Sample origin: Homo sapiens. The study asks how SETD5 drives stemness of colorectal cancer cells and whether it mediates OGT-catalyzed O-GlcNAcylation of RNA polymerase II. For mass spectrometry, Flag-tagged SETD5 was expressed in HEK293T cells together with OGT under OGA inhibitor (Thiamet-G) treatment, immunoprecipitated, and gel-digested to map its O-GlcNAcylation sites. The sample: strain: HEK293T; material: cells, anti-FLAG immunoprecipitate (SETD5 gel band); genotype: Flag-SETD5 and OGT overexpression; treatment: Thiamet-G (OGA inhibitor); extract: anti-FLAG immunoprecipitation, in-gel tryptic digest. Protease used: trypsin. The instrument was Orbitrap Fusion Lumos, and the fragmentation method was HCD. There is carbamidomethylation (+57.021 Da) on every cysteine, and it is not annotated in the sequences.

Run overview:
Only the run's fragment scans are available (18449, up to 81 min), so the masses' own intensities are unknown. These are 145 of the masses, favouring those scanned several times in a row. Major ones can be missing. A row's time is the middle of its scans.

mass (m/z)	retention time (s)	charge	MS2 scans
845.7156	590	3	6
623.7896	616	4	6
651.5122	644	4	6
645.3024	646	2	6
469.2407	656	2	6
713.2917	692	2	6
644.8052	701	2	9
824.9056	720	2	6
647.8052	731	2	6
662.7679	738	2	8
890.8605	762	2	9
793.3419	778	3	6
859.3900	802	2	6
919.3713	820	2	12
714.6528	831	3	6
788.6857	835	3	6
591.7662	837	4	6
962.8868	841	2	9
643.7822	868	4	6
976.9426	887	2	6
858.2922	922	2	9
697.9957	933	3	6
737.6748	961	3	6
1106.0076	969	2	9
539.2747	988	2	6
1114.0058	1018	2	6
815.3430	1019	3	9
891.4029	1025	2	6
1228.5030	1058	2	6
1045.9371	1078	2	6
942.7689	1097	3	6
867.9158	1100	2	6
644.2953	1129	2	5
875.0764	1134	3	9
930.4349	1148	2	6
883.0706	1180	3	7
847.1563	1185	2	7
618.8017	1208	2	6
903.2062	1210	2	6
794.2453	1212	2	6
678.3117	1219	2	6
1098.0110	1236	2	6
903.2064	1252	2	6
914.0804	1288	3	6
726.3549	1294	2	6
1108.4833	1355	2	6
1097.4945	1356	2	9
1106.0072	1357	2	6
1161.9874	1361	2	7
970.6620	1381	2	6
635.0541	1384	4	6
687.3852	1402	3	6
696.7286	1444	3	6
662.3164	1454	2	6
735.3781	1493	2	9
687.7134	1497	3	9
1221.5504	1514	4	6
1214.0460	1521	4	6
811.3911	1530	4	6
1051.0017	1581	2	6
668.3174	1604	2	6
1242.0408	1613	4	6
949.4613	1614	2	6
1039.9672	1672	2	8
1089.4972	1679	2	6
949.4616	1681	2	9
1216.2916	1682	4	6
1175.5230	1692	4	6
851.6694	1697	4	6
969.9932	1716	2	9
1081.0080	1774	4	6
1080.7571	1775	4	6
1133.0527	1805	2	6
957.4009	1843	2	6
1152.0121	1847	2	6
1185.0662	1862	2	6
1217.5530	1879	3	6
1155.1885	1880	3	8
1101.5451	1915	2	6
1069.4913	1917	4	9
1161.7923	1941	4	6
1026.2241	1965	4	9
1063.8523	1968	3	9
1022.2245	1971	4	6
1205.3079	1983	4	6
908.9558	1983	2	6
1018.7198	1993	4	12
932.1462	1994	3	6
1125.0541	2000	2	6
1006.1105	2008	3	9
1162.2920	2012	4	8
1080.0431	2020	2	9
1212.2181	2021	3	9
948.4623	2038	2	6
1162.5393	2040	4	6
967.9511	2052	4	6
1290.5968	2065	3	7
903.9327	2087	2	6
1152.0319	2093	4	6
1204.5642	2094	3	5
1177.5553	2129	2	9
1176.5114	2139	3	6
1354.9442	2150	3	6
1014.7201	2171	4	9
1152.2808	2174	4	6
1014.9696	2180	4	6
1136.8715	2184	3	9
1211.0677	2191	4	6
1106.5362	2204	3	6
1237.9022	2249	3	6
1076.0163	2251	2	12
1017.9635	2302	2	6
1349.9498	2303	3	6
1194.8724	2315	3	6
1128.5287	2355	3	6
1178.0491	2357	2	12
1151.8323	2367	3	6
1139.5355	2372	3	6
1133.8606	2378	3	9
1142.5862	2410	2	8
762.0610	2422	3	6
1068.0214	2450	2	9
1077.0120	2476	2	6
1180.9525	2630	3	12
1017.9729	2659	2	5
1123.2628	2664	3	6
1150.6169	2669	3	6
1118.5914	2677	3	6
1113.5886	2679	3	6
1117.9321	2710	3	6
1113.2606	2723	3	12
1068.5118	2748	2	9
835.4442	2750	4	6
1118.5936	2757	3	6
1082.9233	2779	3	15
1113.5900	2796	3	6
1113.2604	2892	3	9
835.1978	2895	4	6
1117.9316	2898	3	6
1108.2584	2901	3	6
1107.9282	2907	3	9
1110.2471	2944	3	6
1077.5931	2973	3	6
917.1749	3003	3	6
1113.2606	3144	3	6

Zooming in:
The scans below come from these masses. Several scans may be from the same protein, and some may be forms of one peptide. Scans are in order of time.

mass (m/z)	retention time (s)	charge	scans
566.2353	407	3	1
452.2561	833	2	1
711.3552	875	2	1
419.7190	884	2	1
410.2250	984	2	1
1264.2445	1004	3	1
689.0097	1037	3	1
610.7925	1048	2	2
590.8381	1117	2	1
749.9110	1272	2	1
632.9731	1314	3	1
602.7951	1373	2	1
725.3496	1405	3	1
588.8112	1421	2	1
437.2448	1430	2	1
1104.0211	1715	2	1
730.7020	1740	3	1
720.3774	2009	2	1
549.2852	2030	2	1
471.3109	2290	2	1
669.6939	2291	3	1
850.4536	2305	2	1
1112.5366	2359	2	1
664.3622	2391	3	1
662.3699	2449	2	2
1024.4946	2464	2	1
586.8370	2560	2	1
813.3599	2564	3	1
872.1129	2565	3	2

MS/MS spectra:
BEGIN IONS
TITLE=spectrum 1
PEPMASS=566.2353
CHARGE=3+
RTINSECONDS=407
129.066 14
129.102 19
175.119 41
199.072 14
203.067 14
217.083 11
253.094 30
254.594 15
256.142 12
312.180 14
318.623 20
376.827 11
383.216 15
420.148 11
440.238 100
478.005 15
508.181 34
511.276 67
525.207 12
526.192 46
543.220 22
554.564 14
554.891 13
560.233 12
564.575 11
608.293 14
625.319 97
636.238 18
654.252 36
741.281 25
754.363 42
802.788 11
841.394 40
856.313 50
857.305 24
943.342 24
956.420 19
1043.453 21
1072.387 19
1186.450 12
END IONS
Best hit: HDDGTQSDSENAGAHR
ID confidence: confident, 99%
Matched peaks: 129.07 AG internal, 175.12 y1, 199.07 SE-H2O internal, 203.07 SD internal, 217.08 SE internal, 253.09 b2, 254.59 b5-H2O++, 256.14 y5++, 312.18 y2, 318.62 b6-H2O++, 383.22 y3, 420.15 b8-NH3++, 440.24 y4, 508.18 b5-H2O, 511.28 y5, 526.19 b5, 560.23 p-H2O+++, 608.29 y6-NH3, 625.32 y6, 636.24 b6-H2O, 654.25 b6, 741.28 b7, 754.36 y7, 841.39 y8, 856.31 b8, 943.34 b9, 956.42 y9, 1043.45 y10, 1072.39 b10

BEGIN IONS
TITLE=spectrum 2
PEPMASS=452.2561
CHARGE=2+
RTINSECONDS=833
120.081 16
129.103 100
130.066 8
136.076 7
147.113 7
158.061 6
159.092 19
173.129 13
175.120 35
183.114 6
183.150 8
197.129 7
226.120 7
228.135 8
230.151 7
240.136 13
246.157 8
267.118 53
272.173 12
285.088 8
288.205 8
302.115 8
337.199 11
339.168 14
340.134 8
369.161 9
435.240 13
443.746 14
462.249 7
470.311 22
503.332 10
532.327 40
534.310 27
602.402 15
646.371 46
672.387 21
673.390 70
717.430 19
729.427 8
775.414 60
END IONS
Best hit: KENPFLR
ID confidence: confident, 99%
Matched peaks: 120.08 Imm-F, 175.12 y1, 226.12 b4-H2O++, 230.15 a2, 240.14 b2-H2O, 288.21 y2, 443.75 p-NH3++, 532.33 y4, 646.37 y5, 775.41 y6

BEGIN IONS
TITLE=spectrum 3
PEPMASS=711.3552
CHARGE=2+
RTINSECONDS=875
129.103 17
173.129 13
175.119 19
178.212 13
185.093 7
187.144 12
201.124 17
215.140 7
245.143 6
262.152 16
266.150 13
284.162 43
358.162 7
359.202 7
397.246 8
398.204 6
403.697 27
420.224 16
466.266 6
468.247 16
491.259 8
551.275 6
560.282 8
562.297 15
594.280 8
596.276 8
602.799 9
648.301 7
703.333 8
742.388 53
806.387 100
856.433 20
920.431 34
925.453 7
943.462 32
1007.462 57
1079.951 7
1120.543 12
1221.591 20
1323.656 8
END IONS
Best hit: VTTLSNPM(ox)AASASR
ID confidence: confident, 99%
Matched peaks: 173.13 a2, 175.12 y1, 187.14 TL-CO internal, 201.12 b2, 215.14 TL internal, 262.15 y2, 284.16 b3-H2O, 397.25 b4-H2O, 403.70 y8++, 420.22 y4, 491.26 y5, 562.30 y6, 742.39 y8-CH4SO, 806.39 y8, 856.43 y9-CH4SO, 920.43 y9, 943.46 y10-CH4SO, 1007.46 y10, 1120.54 y11, 1221.59 y12

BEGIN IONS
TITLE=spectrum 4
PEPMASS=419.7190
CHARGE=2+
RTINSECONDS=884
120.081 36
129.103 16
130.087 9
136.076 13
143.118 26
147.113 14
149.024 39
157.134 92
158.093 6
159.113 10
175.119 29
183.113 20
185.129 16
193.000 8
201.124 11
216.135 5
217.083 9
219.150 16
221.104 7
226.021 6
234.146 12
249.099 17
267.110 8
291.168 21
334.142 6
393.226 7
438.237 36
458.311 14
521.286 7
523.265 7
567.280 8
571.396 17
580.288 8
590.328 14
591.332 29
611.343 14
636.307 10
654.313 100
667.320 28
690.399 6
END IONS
Best hit: ALSEFGSK
ID confidence: confident, 99%
Matched peaks: 120.08 Imm-F, 129.10 y1-H2O, 130.09 y1-NH3, 147.11 y1, 157.13 a2, 183.11 LS-H2O internal, 185.13 b2, 201.12 LS internal, 216.14 y2-H2O, 217.08 SE internal, 234.15 y2, 291.17 y3, 334.14 EFG internal, 438.24 y4, 567.28 y5, 636.31 y6-H2O, 654.31 y6

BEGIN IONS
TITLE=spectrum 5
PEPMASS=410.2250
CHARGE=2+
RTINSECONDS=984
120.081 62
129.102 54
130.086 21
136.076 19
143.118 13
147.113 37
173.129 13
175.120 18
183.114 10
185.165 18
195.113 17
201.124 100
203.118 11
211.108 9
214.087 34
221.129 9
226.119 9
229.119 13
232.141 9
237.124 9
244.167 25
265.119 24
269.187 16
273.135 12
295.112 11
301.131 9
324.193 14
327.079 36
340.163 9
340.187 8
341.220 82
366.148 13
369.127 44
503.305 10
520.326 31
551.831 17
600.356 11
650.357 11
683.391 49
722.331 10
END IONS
Best hit: FM(ox)AIPPK
ID confidence: confident, 99%
Matched peaks: 120.08 Imm-F, 129.10 y1-H2O, 130.09 y1-NH3, 147.11 y1, 244.17 y2, 295.11 b2, 324.19 y3-NH3, 341.22 y3, 366.15 b3

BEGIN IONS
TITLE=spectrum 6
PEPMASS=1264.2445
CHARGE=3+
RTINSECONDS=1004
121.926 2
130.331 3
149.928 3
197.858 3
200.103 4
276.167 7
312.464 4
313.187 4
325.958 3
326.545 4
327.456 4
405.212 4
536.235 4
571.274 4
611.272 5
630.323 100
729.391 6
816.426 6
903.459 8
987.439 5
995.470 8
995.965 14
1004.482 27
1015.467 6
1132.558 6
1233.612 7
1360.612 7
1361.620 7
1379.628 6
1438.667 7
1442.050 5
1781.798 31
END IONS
Best hit: no confident match

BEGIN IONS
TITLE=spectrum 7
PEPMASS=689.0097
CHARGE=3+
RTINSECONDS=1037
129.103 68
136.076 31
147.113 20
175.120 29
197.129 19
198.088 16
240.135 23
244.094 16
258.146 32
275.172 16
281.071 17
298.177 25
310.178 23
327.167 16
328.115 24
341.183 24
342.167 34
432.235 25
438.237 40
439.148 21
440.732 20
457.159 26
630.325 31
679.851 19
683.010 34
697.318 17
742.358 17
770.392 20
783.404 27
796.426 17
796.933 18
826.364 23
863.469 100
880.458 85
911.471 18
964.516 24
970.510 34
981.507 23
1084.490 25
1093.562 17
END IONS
Best hit: QDTELQEKETPTQVYQK
ID confidence: confident, 99%
Matched peaks: 129.10 y1-H2O, 136.08 Imm-Y, 147.11 y1, 244.09 b2, 258.15 y2-NH3, 275.17 y2, 327.17 PTQ internal, 328.12 b3-NH3, 432.24 y7++, 438.24 y3, 457.16 b4-NH3, 683.01 p-H2O+++, 697.32 b6-H2O, 796.43 y13++, 796.93 y13++ isotope, 826.36 b7-H2O, 863.47 y7, 911.47 y15++, 964.52 y8, 1084.49 b9-NH3, 1093.56 y9

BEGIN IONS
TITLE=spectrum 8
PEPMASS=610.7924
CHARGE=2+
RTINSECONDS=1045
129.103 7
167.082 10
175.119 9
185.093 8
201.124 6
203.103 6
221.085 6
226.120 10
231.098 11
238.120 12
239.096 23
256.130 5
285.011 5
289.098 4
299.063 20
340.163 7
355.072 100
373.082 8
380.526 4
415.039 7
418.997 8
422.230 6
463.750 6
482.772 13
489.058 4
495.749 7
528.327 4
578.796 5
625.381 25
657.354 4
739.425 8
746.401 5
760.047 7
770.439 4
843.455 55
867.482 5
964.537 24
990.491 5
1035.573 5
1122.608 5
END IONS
Best hit: TEM(ox)PCQALVR
ID confidence: fairly confident, 90%
Matched peaks: 175.12 y1, 203.10 a2, 231.10 b2, 422.23 y7++, 463.75 y8-CH4SO++, 495.75 y8++, 578.80 p-CH4SO++, 746.40 y6, 843.46 y7, 990.49 y8

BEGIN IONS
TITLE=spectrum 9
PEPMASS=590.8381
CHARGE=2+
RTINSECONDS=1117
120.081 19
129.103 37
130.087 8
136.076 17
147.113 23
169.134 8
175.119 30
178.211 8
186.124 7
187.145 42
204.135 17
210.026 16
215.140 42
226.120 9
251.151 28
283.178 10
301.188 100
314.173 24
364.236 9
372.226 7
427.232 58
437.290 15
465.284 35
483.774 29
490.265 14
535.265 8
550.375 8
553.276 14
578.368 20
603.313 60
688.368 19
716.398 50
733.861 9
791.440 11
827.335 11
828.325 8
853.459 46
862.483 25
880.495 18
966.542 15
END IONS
Best hit: TLLHLGSSAPGK
ID confidence: confident, 99%
Matched peaks: 129.10 y1-H2O, 130.09 y1-NH3, 147.11 y1, 186.12 y2-H2O, 187.15 a2, 204.14 y2, 215.14 b2, 226.12 APG internal, 251.15 LH internal, 283.18 y3-H2O, 301.19 y3, 364.24 LLH internal, 372.23 y4, 427.23 y9++, 437.29 a4, 465.28 b4, 483.77 y10++, 550.38 a5, 578.37 b5, 603.31 y7, 716.40 y8, 791.44 b8-H2O, 853.46 y9, 862.48 b9-H2O, 880.50 b9, 966.54 y10

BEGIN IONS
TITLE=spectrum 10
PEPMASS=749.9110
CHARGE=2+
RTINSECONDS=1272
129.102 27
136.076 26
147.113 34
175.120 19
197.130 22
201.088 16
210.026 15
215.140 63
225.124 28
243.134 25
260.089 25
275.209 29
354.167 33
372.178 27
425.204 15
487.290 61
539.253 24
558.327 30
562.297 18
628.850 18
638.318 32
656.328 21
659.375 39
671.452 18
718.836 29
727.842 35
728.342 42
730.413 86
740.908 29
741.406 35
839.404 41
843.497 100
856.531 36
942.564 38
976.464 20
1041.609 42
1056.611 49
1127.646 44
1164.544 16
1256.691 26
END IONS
Best hit: ELEANVLATAPDKK
ID confidence: confident, 99%
Matched peaks: 129.10 y1-H2O, 147.11 y1, 201.09 EA internal, 215.14 a2, 225.12 b2-H2O, 243.13 b2, 275.21 y2, 354.17 b3-H2O, 372.18 b3, 425.20 b4-H2O, 487.29 y4, 539.25 b5-H2O, 558.33 y5, 628.85 y12++, 638.32 b6-H2O, 656.33 b6, 659.38 y6, 730.41 y7, 740.91 p-H2O++, 741.41 p-NH3++, 843.50 y8, 942.56 y9, 1056.61 y10, 1127.65 y11, 1256.69 y12

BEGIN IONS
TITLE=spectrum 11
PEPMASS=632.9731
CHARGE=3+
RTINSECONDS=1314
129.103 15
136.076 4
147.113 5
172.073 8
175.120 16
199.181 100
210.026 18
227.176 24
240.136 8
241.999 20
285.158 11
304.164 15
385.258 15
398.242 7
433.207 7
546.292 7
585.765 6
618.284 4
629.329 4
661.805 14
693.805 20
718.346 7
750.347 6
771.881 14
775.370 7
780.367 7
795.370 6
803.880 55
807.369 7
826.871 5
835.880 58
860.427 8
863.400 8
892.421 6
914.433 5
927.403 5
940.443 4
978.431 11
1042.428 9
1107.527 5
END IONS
Best hit: LIGNLSEKDM(ox)SM(ox)LEER
ID confidence: confident, 99%
Matched peaks: 172.07 GN internal, 175.12 y1, 199.18 a2, 227.18 b2, 285.16 IGN internal, 304.16 y2, 398.24 b4, 433.21 y3, 546.29 y4, 585.77 y9++, 629.33 y5-CH4SO, 661.81 y11-CH4SO++, 693.81 y11++, 718.35 y12-CH4SO++, 750.35 y12++, 775.37 y13-CH4SO++, 780.37 y6, 803.88 y14-CH4SO++, 807.37 y13++, 826.87 y14-H2O++, 835.88 y14++, 860.43 y15-CH4SO++, 863.40 y7-CH4SO, 892.42 y15++, 927.40 y7, 978.43 y8-CH4SO, 1042.43 y8

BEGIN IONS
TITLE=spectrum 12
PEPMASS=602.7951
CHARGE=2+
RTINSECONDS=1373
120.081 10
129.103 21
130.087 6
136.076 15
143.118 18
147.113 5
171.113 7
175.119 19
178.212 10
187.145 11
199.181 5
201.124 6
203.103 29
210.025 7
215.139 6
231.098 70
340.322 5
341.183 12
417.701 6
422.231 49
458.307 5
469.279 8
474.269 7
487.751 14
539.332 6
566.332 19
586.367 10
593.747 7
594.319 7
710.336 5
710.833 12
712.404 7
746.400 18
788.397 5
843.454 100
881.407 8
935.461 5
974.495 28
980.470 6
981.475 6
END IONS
Against scan 8, this peptide measures about 15.99 Da lighter. The peaks in common include that scan's b2, y1, y6, y7 and y7++. Moved by the same mass, divided by the ion's charge: that scan's y8 to 974.50, y8++ to 487.75.
Best hit: TEMPCQALVR
ID confidence: confident, 99%
Matched peaks: 175.12 y1, 203.10 a2, 231.10 b2, 422.23 y7++, 458.31 y4, 487.75 y8++, 586.37 y5, 746.40 y6, 843.45 y7, 974.50 y8

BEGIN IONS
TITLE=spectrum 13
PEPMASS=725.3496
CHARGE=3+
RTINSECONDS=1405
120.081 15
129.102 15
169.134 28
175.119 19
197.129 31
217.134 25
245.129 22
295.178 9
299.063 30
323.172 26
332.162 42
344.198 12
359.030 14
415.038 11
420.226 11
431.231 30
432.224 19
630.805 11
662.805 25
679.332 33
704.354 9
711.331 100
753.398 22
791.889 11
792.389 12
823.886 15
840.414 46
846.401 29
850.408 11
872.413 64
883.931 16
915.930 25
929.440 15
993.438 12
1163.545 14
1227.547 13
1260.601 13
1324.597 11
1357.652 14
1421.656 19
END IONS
Best hit: VPFSPGPAPPPHM(ox)GELDQER
ID confidence: confident, 99%
Matched peaks: 120.08 Imm-F, 169.13 a2, 175.12 y1, 197.13 b2, 217.13 PF-CO internal, 245.13 PF internal, 323.17 PGPA internal, 332.16 PFS internal, 344.20 b3, 420.23 PGPAP internal, 431.23 b4, 432.22 y3, 630.81 y11-CH4SO++, 662.81 y11++, 679.33 y12-CH4SO++, 711.33 y12++, 753.40 b8, 791.89 y15-CH4SO++, 792.39 y15-CH4SO++ isotope, 823.89 y15++, 840.41 y16-CH4SO++, 846.40 y7, 872.41 y16++, 883.93 y17-CH4SO++, 915.93 y17++, 929.44 y8-CH4SO, 993.44 y8, 1163.55 y10-CH4SO, 1227.55 y10, 1260.60 y11-CH4SO, 1324.60 y11, 1357.65 y12-CH4SO, 1421.66 y12

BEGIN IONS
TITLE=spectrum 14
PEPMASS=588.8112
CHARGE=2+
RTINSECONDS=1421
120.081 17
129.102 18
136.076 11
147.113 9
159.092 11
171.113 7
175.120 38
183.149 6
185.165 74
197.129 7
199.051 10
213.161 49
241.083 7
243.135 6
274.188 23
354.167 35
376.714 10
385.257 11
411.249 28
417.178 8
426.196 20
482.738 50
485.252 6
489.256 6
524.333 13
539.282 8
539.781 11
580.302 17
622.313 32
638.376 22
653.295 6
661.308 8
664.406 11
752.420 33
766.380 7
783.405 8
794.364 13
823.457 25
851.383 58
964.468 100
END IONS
Best hit: (pyro)-QELANNLHVR
ID confidence: confident, 99%
Matched peaks: 175.12 y1, 241.08 b2, 274.19 y2, 354.17 b3, 376.71 y6++, 411.25 y3, 524.33 y4, 580.30 p-NH3++, 638.38 y5, 653.30 b6, 752.42 y6, 766.38 b7, 823.46 y7

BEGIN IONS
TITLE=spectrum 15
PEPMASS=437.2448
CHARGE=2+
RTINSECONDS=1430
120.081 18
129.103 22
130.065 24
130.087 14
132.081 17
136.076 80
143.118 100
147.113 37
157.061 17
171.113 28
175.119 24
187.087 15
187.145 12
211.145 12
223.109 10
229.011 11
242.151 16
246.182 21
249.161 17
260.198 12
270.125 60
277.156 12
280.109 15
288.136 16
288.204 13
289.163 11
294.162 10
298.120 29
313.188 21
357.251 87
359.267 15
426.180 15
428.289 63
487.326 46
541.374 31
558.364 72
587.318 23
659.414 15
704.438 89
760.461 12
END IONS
Best hit: EWAGALVK
ID confidence: confident, 99%
Matched peaks: 129.10 y1-H2O, 130.09 y1-NH3, 147.11 y1, 242.15 GAL internal, 246.18 y2, 288.14 a2, 298.12 b2-H2O, 313.19 AGAL internal, 359.27 y3, 426.18 b4-H2O, 487.33 y5, 558.36 y6

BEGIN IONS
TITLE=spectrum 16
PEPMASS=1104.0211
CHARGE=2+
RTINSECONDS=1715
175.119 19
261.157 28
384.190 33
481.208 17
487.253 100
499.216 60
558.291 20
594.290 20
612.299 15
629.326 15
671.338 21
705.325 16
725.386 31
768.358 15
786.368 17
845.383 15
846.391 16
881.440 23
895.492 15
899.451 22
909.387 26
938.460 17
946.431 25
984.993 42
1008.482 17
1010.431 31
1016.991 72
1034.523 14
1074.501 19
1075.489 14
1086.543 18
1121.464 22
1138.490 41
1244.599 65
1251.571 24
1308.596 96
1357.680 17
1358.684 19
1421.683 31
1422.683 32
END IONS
Best hit: SSPGTQDLLGIQTGM(ox)M(ox)APENK
ID confidence: confident, 99%
Matched peaks: 261.16 y2, 384.19 PGTQ internal, 487.25 y4, 499.22 PGTQD internal, 558.29 y5, 612.30 PGTQDL internal, 705.33 y6, 768.36 b8-H2O, 786.37 b8, 845.38 y8-CH4SO, 881.44 b9-H2O, 899.45 b9, 909.39 y8, 938.46 b10-H2O, 946.43 y9-CH4SO, 984.99 y19-CH4SO++, 1008.48 y19-NH3++, 1010.43 y9, 1016.99 y19++, 1121.46 y10-NH3, 1138.49 y10, 1244.60 y12-CH4SO, 1251.57 y11, 1308.60 y12, 1357.68 y13-CH4SO, 1358.68 y13-CH4SO isotope, 1421.68 y13, 1422.68 y13 isotope

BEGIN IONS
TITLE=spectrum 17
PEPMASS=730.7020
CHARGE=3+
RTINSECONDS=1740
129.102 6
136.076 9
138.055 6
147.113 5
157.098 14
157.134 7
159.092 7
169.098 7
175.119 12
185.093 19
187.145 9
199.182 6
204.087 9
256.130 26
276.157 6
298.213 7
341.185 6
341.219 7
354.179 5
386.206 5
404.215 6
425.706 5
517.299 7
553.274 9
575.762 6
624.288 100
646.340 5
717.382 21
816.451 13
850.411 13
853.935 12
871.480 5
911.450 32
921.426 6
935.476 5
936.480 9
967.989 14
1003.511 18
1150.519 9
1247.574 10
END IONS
Best hit: SPAIDSTRGDSSSLVAELQEK
ID confidence: confident, 99%
Matched peaks: 129.10 y1-H2O, 147.11 y1, 157.10 a2, 169.10 PA internal, 185.09 b2, 256.13 b3, 276.16 y2, 386.21 y3-H2O, 404.22 y3, 517.30 y4, 646.34 y5, 717.38 y6, 816.45 y7, 853.94 y16++, 911.45 y17++, 967.99 y18++, 1003.51 y19++

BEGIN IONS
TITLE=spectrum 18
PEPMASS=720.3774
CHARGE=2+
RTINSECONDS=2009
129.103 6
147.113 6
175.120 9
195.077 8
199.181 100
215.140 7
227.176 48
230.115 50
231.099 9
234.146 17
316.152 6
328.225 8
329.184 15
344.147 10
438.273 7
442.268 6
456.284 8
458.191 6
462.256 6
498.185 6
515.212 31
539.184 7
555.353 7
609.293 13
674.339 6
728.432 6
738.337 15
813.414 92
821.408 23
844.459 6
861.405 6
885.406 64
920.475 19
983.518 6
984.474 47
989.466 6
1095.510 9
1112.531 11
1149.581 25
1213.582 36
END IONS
Best hit: IITQVFEM(ox)DISK
ID confidence: confident, 99%
Matched peaks: 129.10 y1-H2O, 147.11 y1, 199.18 a2, 215.14 IT internal, 227.18 b2, 230.12 TQ internal, 234.15 y2, 316.15 DIS internal, 328.23 b3, 329.18 TQV internal, 438.27 b4-H2O, 442.27 ITQV internal, 456.28 b4, 462.26 y4, 539.18 FEM(ox)D internal, 555.35 b5, 609.29 y5, 674.34 y6-CH4SO, 738.34 y6, 821.41 y7-CH4SO, 885.41 y7, 920.48 y8-CH4SO, 984.47 y8, 1095.51 y9-NH3, 1112.53 y9, 1149.58 y10-CH4SO, 1213.58 y10

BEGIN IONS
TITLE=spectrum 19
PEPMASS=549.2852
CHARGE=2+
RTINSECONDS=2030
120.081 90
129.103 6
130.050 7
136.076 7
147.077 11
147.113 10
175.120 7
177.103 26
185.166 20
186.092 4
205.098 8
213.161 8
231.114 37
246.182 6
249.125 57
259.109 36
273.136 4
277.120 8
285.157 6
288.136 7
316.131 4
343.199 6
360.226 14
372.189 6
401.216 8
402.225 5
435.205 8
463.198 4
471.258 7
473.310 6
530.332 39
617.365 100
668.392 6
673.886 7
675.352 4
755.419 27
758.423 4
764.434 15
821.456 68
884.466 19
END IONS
Best hit: EFGFSGLNVK
ID confidence: confident, 99%
Matched peaks: 120.08 Imm-F, 129.10 y1-H2O, 147.11 y1, 177.10 FG-CO internal, 205.10 FG internal, 246.18 y2, 249.13 a2, 259.11 b2-H2O, 277.12 b2, 285.16 GLN internal, 316.13 b3-H2O, 343.20 y3-NH3, 360.23 y3, 372.19 SGLN internal, 402.23 y8-H2O++, 463.20 b4-H2O, 473.31 y4, 530.33 y5, 617.37 y6, 764.43 y7, 821.46 y8

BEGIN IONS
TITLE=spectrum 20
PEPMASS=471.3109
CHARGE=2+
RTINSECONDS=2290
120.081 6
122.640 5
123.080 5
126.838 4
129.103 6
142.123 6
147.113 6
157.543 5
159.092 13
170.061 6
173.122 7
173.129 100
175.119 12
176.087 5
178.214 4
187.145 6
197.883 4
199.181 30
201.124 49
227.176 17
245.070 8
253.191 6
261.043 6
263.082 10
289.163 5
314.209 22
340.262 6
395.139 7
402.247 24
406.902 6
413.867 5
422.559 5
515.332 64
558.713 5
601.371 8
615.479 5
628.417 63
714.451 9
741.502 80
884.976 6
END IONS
Best hit: SLILNILR
ID confidence: fairly confident, 90%
Matched peaks: 173.13 a2, 175.12 y1, 199.18 LI-CO internal, 201.12 b2, 227.18 LI internal, 314.21 b3, 340.26 LIL internal, 515.33 y4, 628.42 y5, 741.50 y6

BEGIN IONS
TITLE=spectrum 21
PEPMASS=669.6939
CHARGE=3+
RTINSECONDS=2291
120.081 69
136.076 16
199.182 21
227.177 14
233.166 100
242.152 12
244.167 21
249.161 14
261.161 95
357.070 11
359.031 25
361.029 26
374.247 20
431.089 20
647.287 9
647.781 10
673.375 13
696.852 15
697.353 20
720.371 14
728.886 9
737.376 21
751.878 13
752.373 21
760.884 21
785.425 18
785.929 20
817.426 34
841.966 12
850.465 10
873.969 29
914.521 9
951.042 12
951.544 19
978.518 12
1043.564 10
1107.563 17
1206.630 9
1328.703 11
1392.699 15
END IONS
Best hit: FLILQGEVEQIAM(ox)M(ox)KPK
ID confidence: confident, 99%
Matched peaks: 120.08 Imm-F, 199.18 LI-CO internal, 227.18 LI internal, 233.17 a2, 242.15 LQ internal, 244.17 y2, 261.16 b2, 374.25 b3, 673.38 y6-CH4SO, 696.85 y12++, 697.35 y12++ isotope, 728.89 y13-CH4SO++, 737.38 y6, 751.88 y13-H2O++, 752.37 y13-NH3++, 760.88 y13++, 785.43 y14-CH4SO++, 785.93 y14-CH4SO++ isotope, 817.43 y14++, 841.97 y15-CH4SO++, 850.47 y7, 873.97 y15++, 914.52 y8-CH4SO, 978.52 y8, 1043.56 y9-CH4SO, 1107.56 y9, 1206.63 y10, 1328.70 y12-CH4SO, 1392.70 y12

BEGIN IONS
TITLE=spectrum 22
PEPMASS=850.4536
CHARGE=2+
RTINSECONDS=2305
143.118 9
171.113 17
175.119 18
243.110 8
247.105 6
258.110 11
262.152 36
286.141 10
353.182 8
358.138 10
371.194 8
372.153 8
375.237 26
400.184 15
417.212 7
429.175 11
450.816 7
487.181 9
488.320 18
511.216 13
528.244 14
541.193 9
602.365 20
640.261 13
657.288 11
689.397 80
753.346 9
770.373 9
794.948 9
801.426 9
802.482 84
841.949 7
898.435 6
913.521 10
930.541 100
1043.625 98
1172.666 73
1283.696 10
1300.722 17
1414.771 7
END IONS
Best hit: VADNQELQLSNLLSR
ID confidence: confident, 99%
Matched peaks: 143.12 a2, 171.11 b2, 175.12 y1, 243.11 NQ internal, 258.11 QE internal, 262.15 y2, 286.14 b3, 353.18 QEL-H2O internal, 358.14 DNQ internal, 371.19 QEL internal, 372.15 NQE internal, 375.24 y3, 400.18 b4, 429.18 ADNQ internal, 487.18 DNQE internal, 488.32 y4, 511.22 b5-NH3, 528.24 b5, 602.37 y5, 640.26 b6-NH3, 657.29 b6, 689.40 y6, 753.35 b7-NH3, 770.37 b7, 802.48 y7, 841.95 p-NH3++, 898.44 b8, 913.52 y8-NH3, 930.54 y8, 1043.63 y9, 1172.67 y10, 1283.70 y11-NH3, 1300.72 y11, 1414.77 y12

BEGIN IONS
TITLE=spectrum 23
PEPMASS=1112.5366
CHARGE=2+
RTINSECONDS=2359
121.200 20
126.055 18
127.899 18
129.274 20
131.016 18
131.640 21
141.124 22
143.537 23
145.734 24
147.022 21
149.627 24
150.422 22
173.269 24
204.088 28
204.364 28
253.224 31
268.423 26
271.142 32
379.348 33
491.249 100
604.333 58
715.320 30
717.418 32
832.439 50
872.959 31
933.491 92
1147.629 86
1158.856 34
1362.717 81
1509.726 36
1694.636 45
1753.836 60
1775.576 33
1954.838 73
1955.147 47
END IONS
Best hit: AAQSLDEM(ox)SQTITDLLSEQK
ID confidence: confident, 99%
Matched peaks: 271.14 b3, 491.25 y4, 604.33 y5, 717.42 y6, 832.44 y7, 933.49 y8, 1147.63 y10, 1362.72 y12, 1753.84 y15

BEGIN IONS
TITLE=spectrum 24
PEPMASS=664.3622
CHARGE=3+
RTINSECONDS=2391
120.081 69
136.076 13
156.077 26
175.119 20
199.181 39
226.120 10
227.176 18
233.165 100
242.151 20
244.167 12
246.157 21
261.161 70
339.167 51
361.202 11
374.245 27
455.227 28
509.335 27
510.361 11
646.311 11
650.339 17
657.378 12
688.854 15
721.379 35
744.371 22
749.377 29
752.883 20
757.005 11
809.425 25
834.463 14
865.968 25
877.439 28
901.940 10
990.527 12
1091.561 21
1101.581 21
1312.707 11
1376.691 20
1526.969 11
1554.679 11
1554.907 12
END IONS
Against scan 21, the neutral mass is about 16.00 Da lighter. Shared peaks include scan 21's b2, b3 and y2. Moved by the same mass, divided by the ion's charge: that scan's y6 to 721.38, y7 to 834.46, y9 to 1091.56, y12 to 1376.69, y12++ to 688.85.
Best hit: FLILQGEVEQIAMM(ox)KPK
ID confidence: leaning, 70%
Alternatives: FLILQGEVEQIAM(ox)MKPK (doubtful, 30%)
The doubt is over which residue is modified.
Matched peaks for the leading candidate: 120.08 Imm-F, 199.18 LI-CO internal, 227.18 LI internal, 233.17 a2, 242.15 LQ internal, 244.17 y2, 261.16 b2, 374.25 b3, 650.34 y5, 657.38 y6-CH4SO, 688.85 y12++, 721.38 y6, 744.37 y13-NH3++, 752.88 y13++, 809.43 y14++, 834.46 y7, 865.97 y15++, 1091.56 y9, 1312.71 y12-CH4SO, 1376.69 y12

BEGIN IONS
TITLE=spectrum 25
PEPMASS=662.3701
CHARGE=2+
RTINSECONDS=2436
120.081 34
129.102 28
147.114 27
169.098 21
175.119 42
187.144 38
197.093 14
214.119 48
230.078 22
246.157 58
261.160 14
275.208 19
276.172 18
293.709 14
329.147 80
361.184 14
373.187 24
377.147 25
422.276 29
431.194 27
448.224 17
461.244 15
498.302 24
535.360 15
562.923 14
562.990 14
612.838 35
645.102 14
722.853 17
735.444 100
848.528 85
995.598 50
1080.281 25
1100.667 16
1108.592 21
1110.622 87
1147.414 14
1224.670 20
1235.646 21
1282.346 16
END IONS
Best hit: VNDFLAEIFKK
ID confidence: confident, 99%
Matched peaks: 120.08 Imm-F, 129.10 y1-H2O, 147.11 y1, 197.09 b2-NH3, 214.12 b2, 230.08 ND internal, 261.16 FL internal, 275.21 y2, 276.17 FK internal, 329.15 b3, 377.15 NDF internal, 422.28 y3, 461.24 FLAE internal, 498.30 y8++, 535.36 y4, 612.84 y10++, 735.44 y6, 848.53 y7, 995.60 y8, 1110.62 y9, 1224.67 y10

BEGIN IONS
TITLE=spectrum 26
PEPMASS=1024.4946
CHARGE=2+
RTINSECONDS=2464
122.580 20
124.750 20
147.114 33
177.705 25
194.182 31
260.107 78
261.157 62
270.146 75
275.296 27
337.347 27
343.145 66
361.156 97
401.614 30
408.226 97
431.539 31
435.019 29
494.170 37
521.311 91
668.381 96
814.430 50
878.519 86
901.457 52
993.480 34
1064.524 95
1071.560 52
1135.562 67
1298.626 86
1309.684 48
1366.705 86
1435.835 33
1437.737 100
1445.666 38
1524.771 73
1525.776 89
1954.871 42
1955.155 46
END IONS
Best hit: VCTYSAGTDTNPIFLFNK
ID confidence: confident, 99%
Matched peaks: 147.11 y1, 260.11 b2, 261.16 y2, 343.15 b3-H2O, 361.16 b3, 408.23 y3, 521.31 y4, 668.38 y5, 878.52 y7, 1309.68 y11, 1366.71 y12, 1437.74 y13, 1524.77 y14, 1525.78 y14 isotope
Looks chimeric with: TEFNLM(ox)YAYSPLNAM(ox)PR/2 at m/z 1025.47, with 814.43 y7, 901.46 y8, 1064.52 y9, 1135.56 y10, 1298.63 y11, 1445.67 y12

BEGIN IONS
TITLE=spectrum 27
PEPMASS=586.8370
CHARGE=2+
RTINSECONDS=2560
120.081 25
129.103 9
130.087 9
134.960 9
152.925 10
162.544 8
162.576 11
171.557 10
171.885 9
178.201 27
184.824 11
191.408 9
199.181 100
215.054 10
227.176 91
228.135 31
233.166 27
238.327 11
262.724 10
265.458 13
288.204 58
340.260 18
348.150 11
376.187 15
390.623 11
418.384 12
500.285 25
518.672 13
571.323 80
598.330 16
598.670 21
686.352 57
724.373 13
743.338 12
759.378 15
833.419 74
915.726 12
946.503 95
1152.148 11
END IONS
Best hit: LLLFDAPDLR
ID confidence: confident, 99%
Matched peaks: 120.08 Imm-F, 199.18 a2, 227.18 b2, 288.20 y2, 340.26 b3, 376.19 LFD internal, 500.29 y4, 571.32 y5, 686.35 y6, 833.42 y7, 946.50 y8

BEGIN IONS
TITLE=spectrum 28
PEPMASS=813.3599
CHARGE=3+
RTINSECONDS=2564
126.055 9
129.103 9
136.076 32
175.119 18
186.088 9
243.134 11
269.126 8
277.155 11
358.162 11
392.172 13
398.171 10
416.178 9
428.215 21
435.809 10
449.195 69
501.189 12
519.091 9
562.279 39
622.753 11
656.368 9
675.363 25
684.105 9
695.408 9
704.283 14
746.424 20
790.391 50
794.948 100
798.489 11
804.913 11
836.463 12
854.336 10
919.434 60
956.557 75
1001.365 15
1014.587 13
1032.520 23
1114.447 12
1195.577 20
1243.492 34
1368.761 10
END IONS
Best hit: GQTEHDEGM(ox)LEYLEDIIGCGR
ID confidence: confident, 99%
Matched peaks: 136.08 Imm-Y, 175.12 y1, 186.09 b2, 243.13 LE internal, 269.13 b3-H2O, 277.16 YL internal, 358.16 LED internal, 392.17 y3, 398.17 b4-H2O, 416.18 b4, 449.20 y4, 501.19 b9++, 562.28 y5, 675.36 y6, 790.39 y7, 854.34 b8, 919.43 y8, 1001.37 b9, 1032.52 y9, 1114.45 b10, 1195.58 y10, 1243.49 b11

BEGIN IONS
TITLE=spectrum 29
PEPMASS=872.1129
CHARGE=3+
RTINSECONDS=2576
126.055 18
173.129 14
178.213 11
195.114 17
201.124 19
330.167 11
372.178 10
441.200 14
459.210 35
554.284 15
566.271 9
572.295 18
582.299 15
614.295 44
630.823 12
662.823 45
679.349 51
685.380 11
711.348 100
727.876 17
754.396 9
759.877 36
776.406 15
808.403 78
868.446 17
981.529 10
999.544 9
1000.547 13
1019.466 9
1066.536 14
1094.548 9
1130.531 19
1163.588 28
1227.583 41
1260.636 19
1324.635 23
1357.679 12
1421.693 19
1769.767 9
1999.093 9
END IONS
Best hit: SLEEILNSIPPPPPPAM(ox)TNEAGAPR
ID confidence: fairly confident, 90%
Matched peaks: 173.13 a2, 195.11 PP internal, 201.12 b2, 330.17 b3, 372.18 LEE internal, 441.20 b4-H2O, 459.21 b4, 554.28 b5-H2O, 572.30 b5, 582.30 y6-H2O, 614.30 y12++, 630.82 y13-CH4SO++, 662.82 y13++, 679.35 y14-CH4SO++, 685.38 b6, 711.35 y14++, 727.88 y15-CH4SO++, 759.88 y15++, 776.41 y16-CH4SO++, 808.40 y16++, 868.45 b8-H2O, 981.53 b9-H2O, 999.54 b9, 1066.54 y11-CH4SO, 1130.53 y11, 1163.59 y12-CH4SO, 1227.58 y12, 1260.64 y13-CH4SO, 1324.64 y13, 1421.69 y14

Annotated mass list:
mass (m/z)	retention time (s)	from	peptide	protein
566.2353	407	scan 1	HDDGTQSDSENAGAHR	CEP170
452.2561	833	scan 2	KENPFLR	CKAP5
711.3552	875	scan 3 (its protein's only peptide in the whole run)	VTTLSNPM(ox)AASASR	SBF1 (or a close relative) (rests on one peptide)
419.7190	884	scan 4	ALSEFGSK	CKAP5
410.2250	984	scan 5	FM(ox)AIPPK	CSN3 of Bos taurus, a contaminant
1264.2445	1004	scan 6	unlabelled	-
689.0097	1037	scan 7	QDTELQEKETPTQVYQK	CEP170
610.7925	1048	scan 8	TEM(ox)PCQALVR	CKAP5
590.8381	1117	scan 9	TLLHLGSSAPGK	CEP170
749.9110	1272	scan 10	ELEANVLATAPDKK	SMC4
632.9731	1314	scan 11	LIGNLSEKDM(ox)SM(ox)LEER	CKAP5
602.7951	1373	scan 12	TEMPCQALVR	CKAP5
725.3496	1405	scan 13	VPFSPGPAPPPHM(ox)GELDQER	GIGYF2
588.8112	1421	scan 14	(pyro)-QELANNLHVR	RB1CC1
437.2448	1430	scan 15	EWAGALVK	RB1CC1
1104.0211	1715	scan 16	SSPGTQDLLGIQTGM(ox)M(ox)APENK	CEP170
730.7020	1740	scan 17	SPAIDSTRGDSSSLVAELQEK	RB1CC1
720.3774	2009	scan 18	IITQVFEM(ox)DISK	TBC1D4
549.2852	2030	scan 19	EFGFSGLNVK	CKAP5
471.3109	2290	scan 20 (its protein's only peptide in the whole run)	SLILNILR	MTFR2 (rests on one peptide)
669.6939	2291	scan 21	FLILQGEVEQIAM(ox)M(ox)KPK	SMC4
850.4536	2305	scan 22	VADNQELQLSNLLSR	SMG6
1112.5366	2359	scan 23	AAQSLDEM(ox)SQTITDLLSEQK	RB1CC1
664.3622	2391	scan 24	FLILQGEVEQIAMM(ox)KPK (site uncertain)	SMC4
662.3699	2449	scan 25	VNDFLAEIFKK	CKAP5
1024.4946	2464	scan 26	VCTYSAGTDTNPIFLFNK	RB1CC1
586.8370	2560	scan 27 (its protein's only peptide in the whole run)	LLLFDAPDLR	CDC42BPG (rests on one peptide)
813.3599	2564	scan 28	GQTEHDEGM(ox)LEYLEDIIGCGR	SMC4
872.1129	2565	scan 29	SLEEILNSIPPPPPPAM(ox)TNEAGAPR	SMC4

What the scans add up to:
- Scans 1, 7, 9 and 16: 4 peptides of Centrosomal protein of 170 kDa (CEP170, Q5SW79). These scans cover residues 312-332, 373-388, 673-689 and 718-729 of its 1584 residues.
- Scans 2, 4, 8, 11, 12, 19 and 25: 6 peptides of Cytoskeleton-associated protein 5 (CKAP5, Q14008). These scans cover residues 151-158, 633-642, 745-754, 989-995, 1404-1419 and 1829-1839 of its 2032 residues.
- Scans 10, 21, 24, 28 and 29: 4 peptides of Structural maintenance of chromosomes protein 4 (SMC4, Q9NTJ3). These scans cover residues 57-81, 225-262 and 841-854 of its 1288 residues.
- Scans 14, 15, 17, 23 and 26: 5 peptides of RB1-inducible coiled-coil protein 1 (RB1CC1, Q8TDY2). These scans cover residues 59-76, 442-451, 515-522, 621-640 and 1274-1294 of its 1594 residues.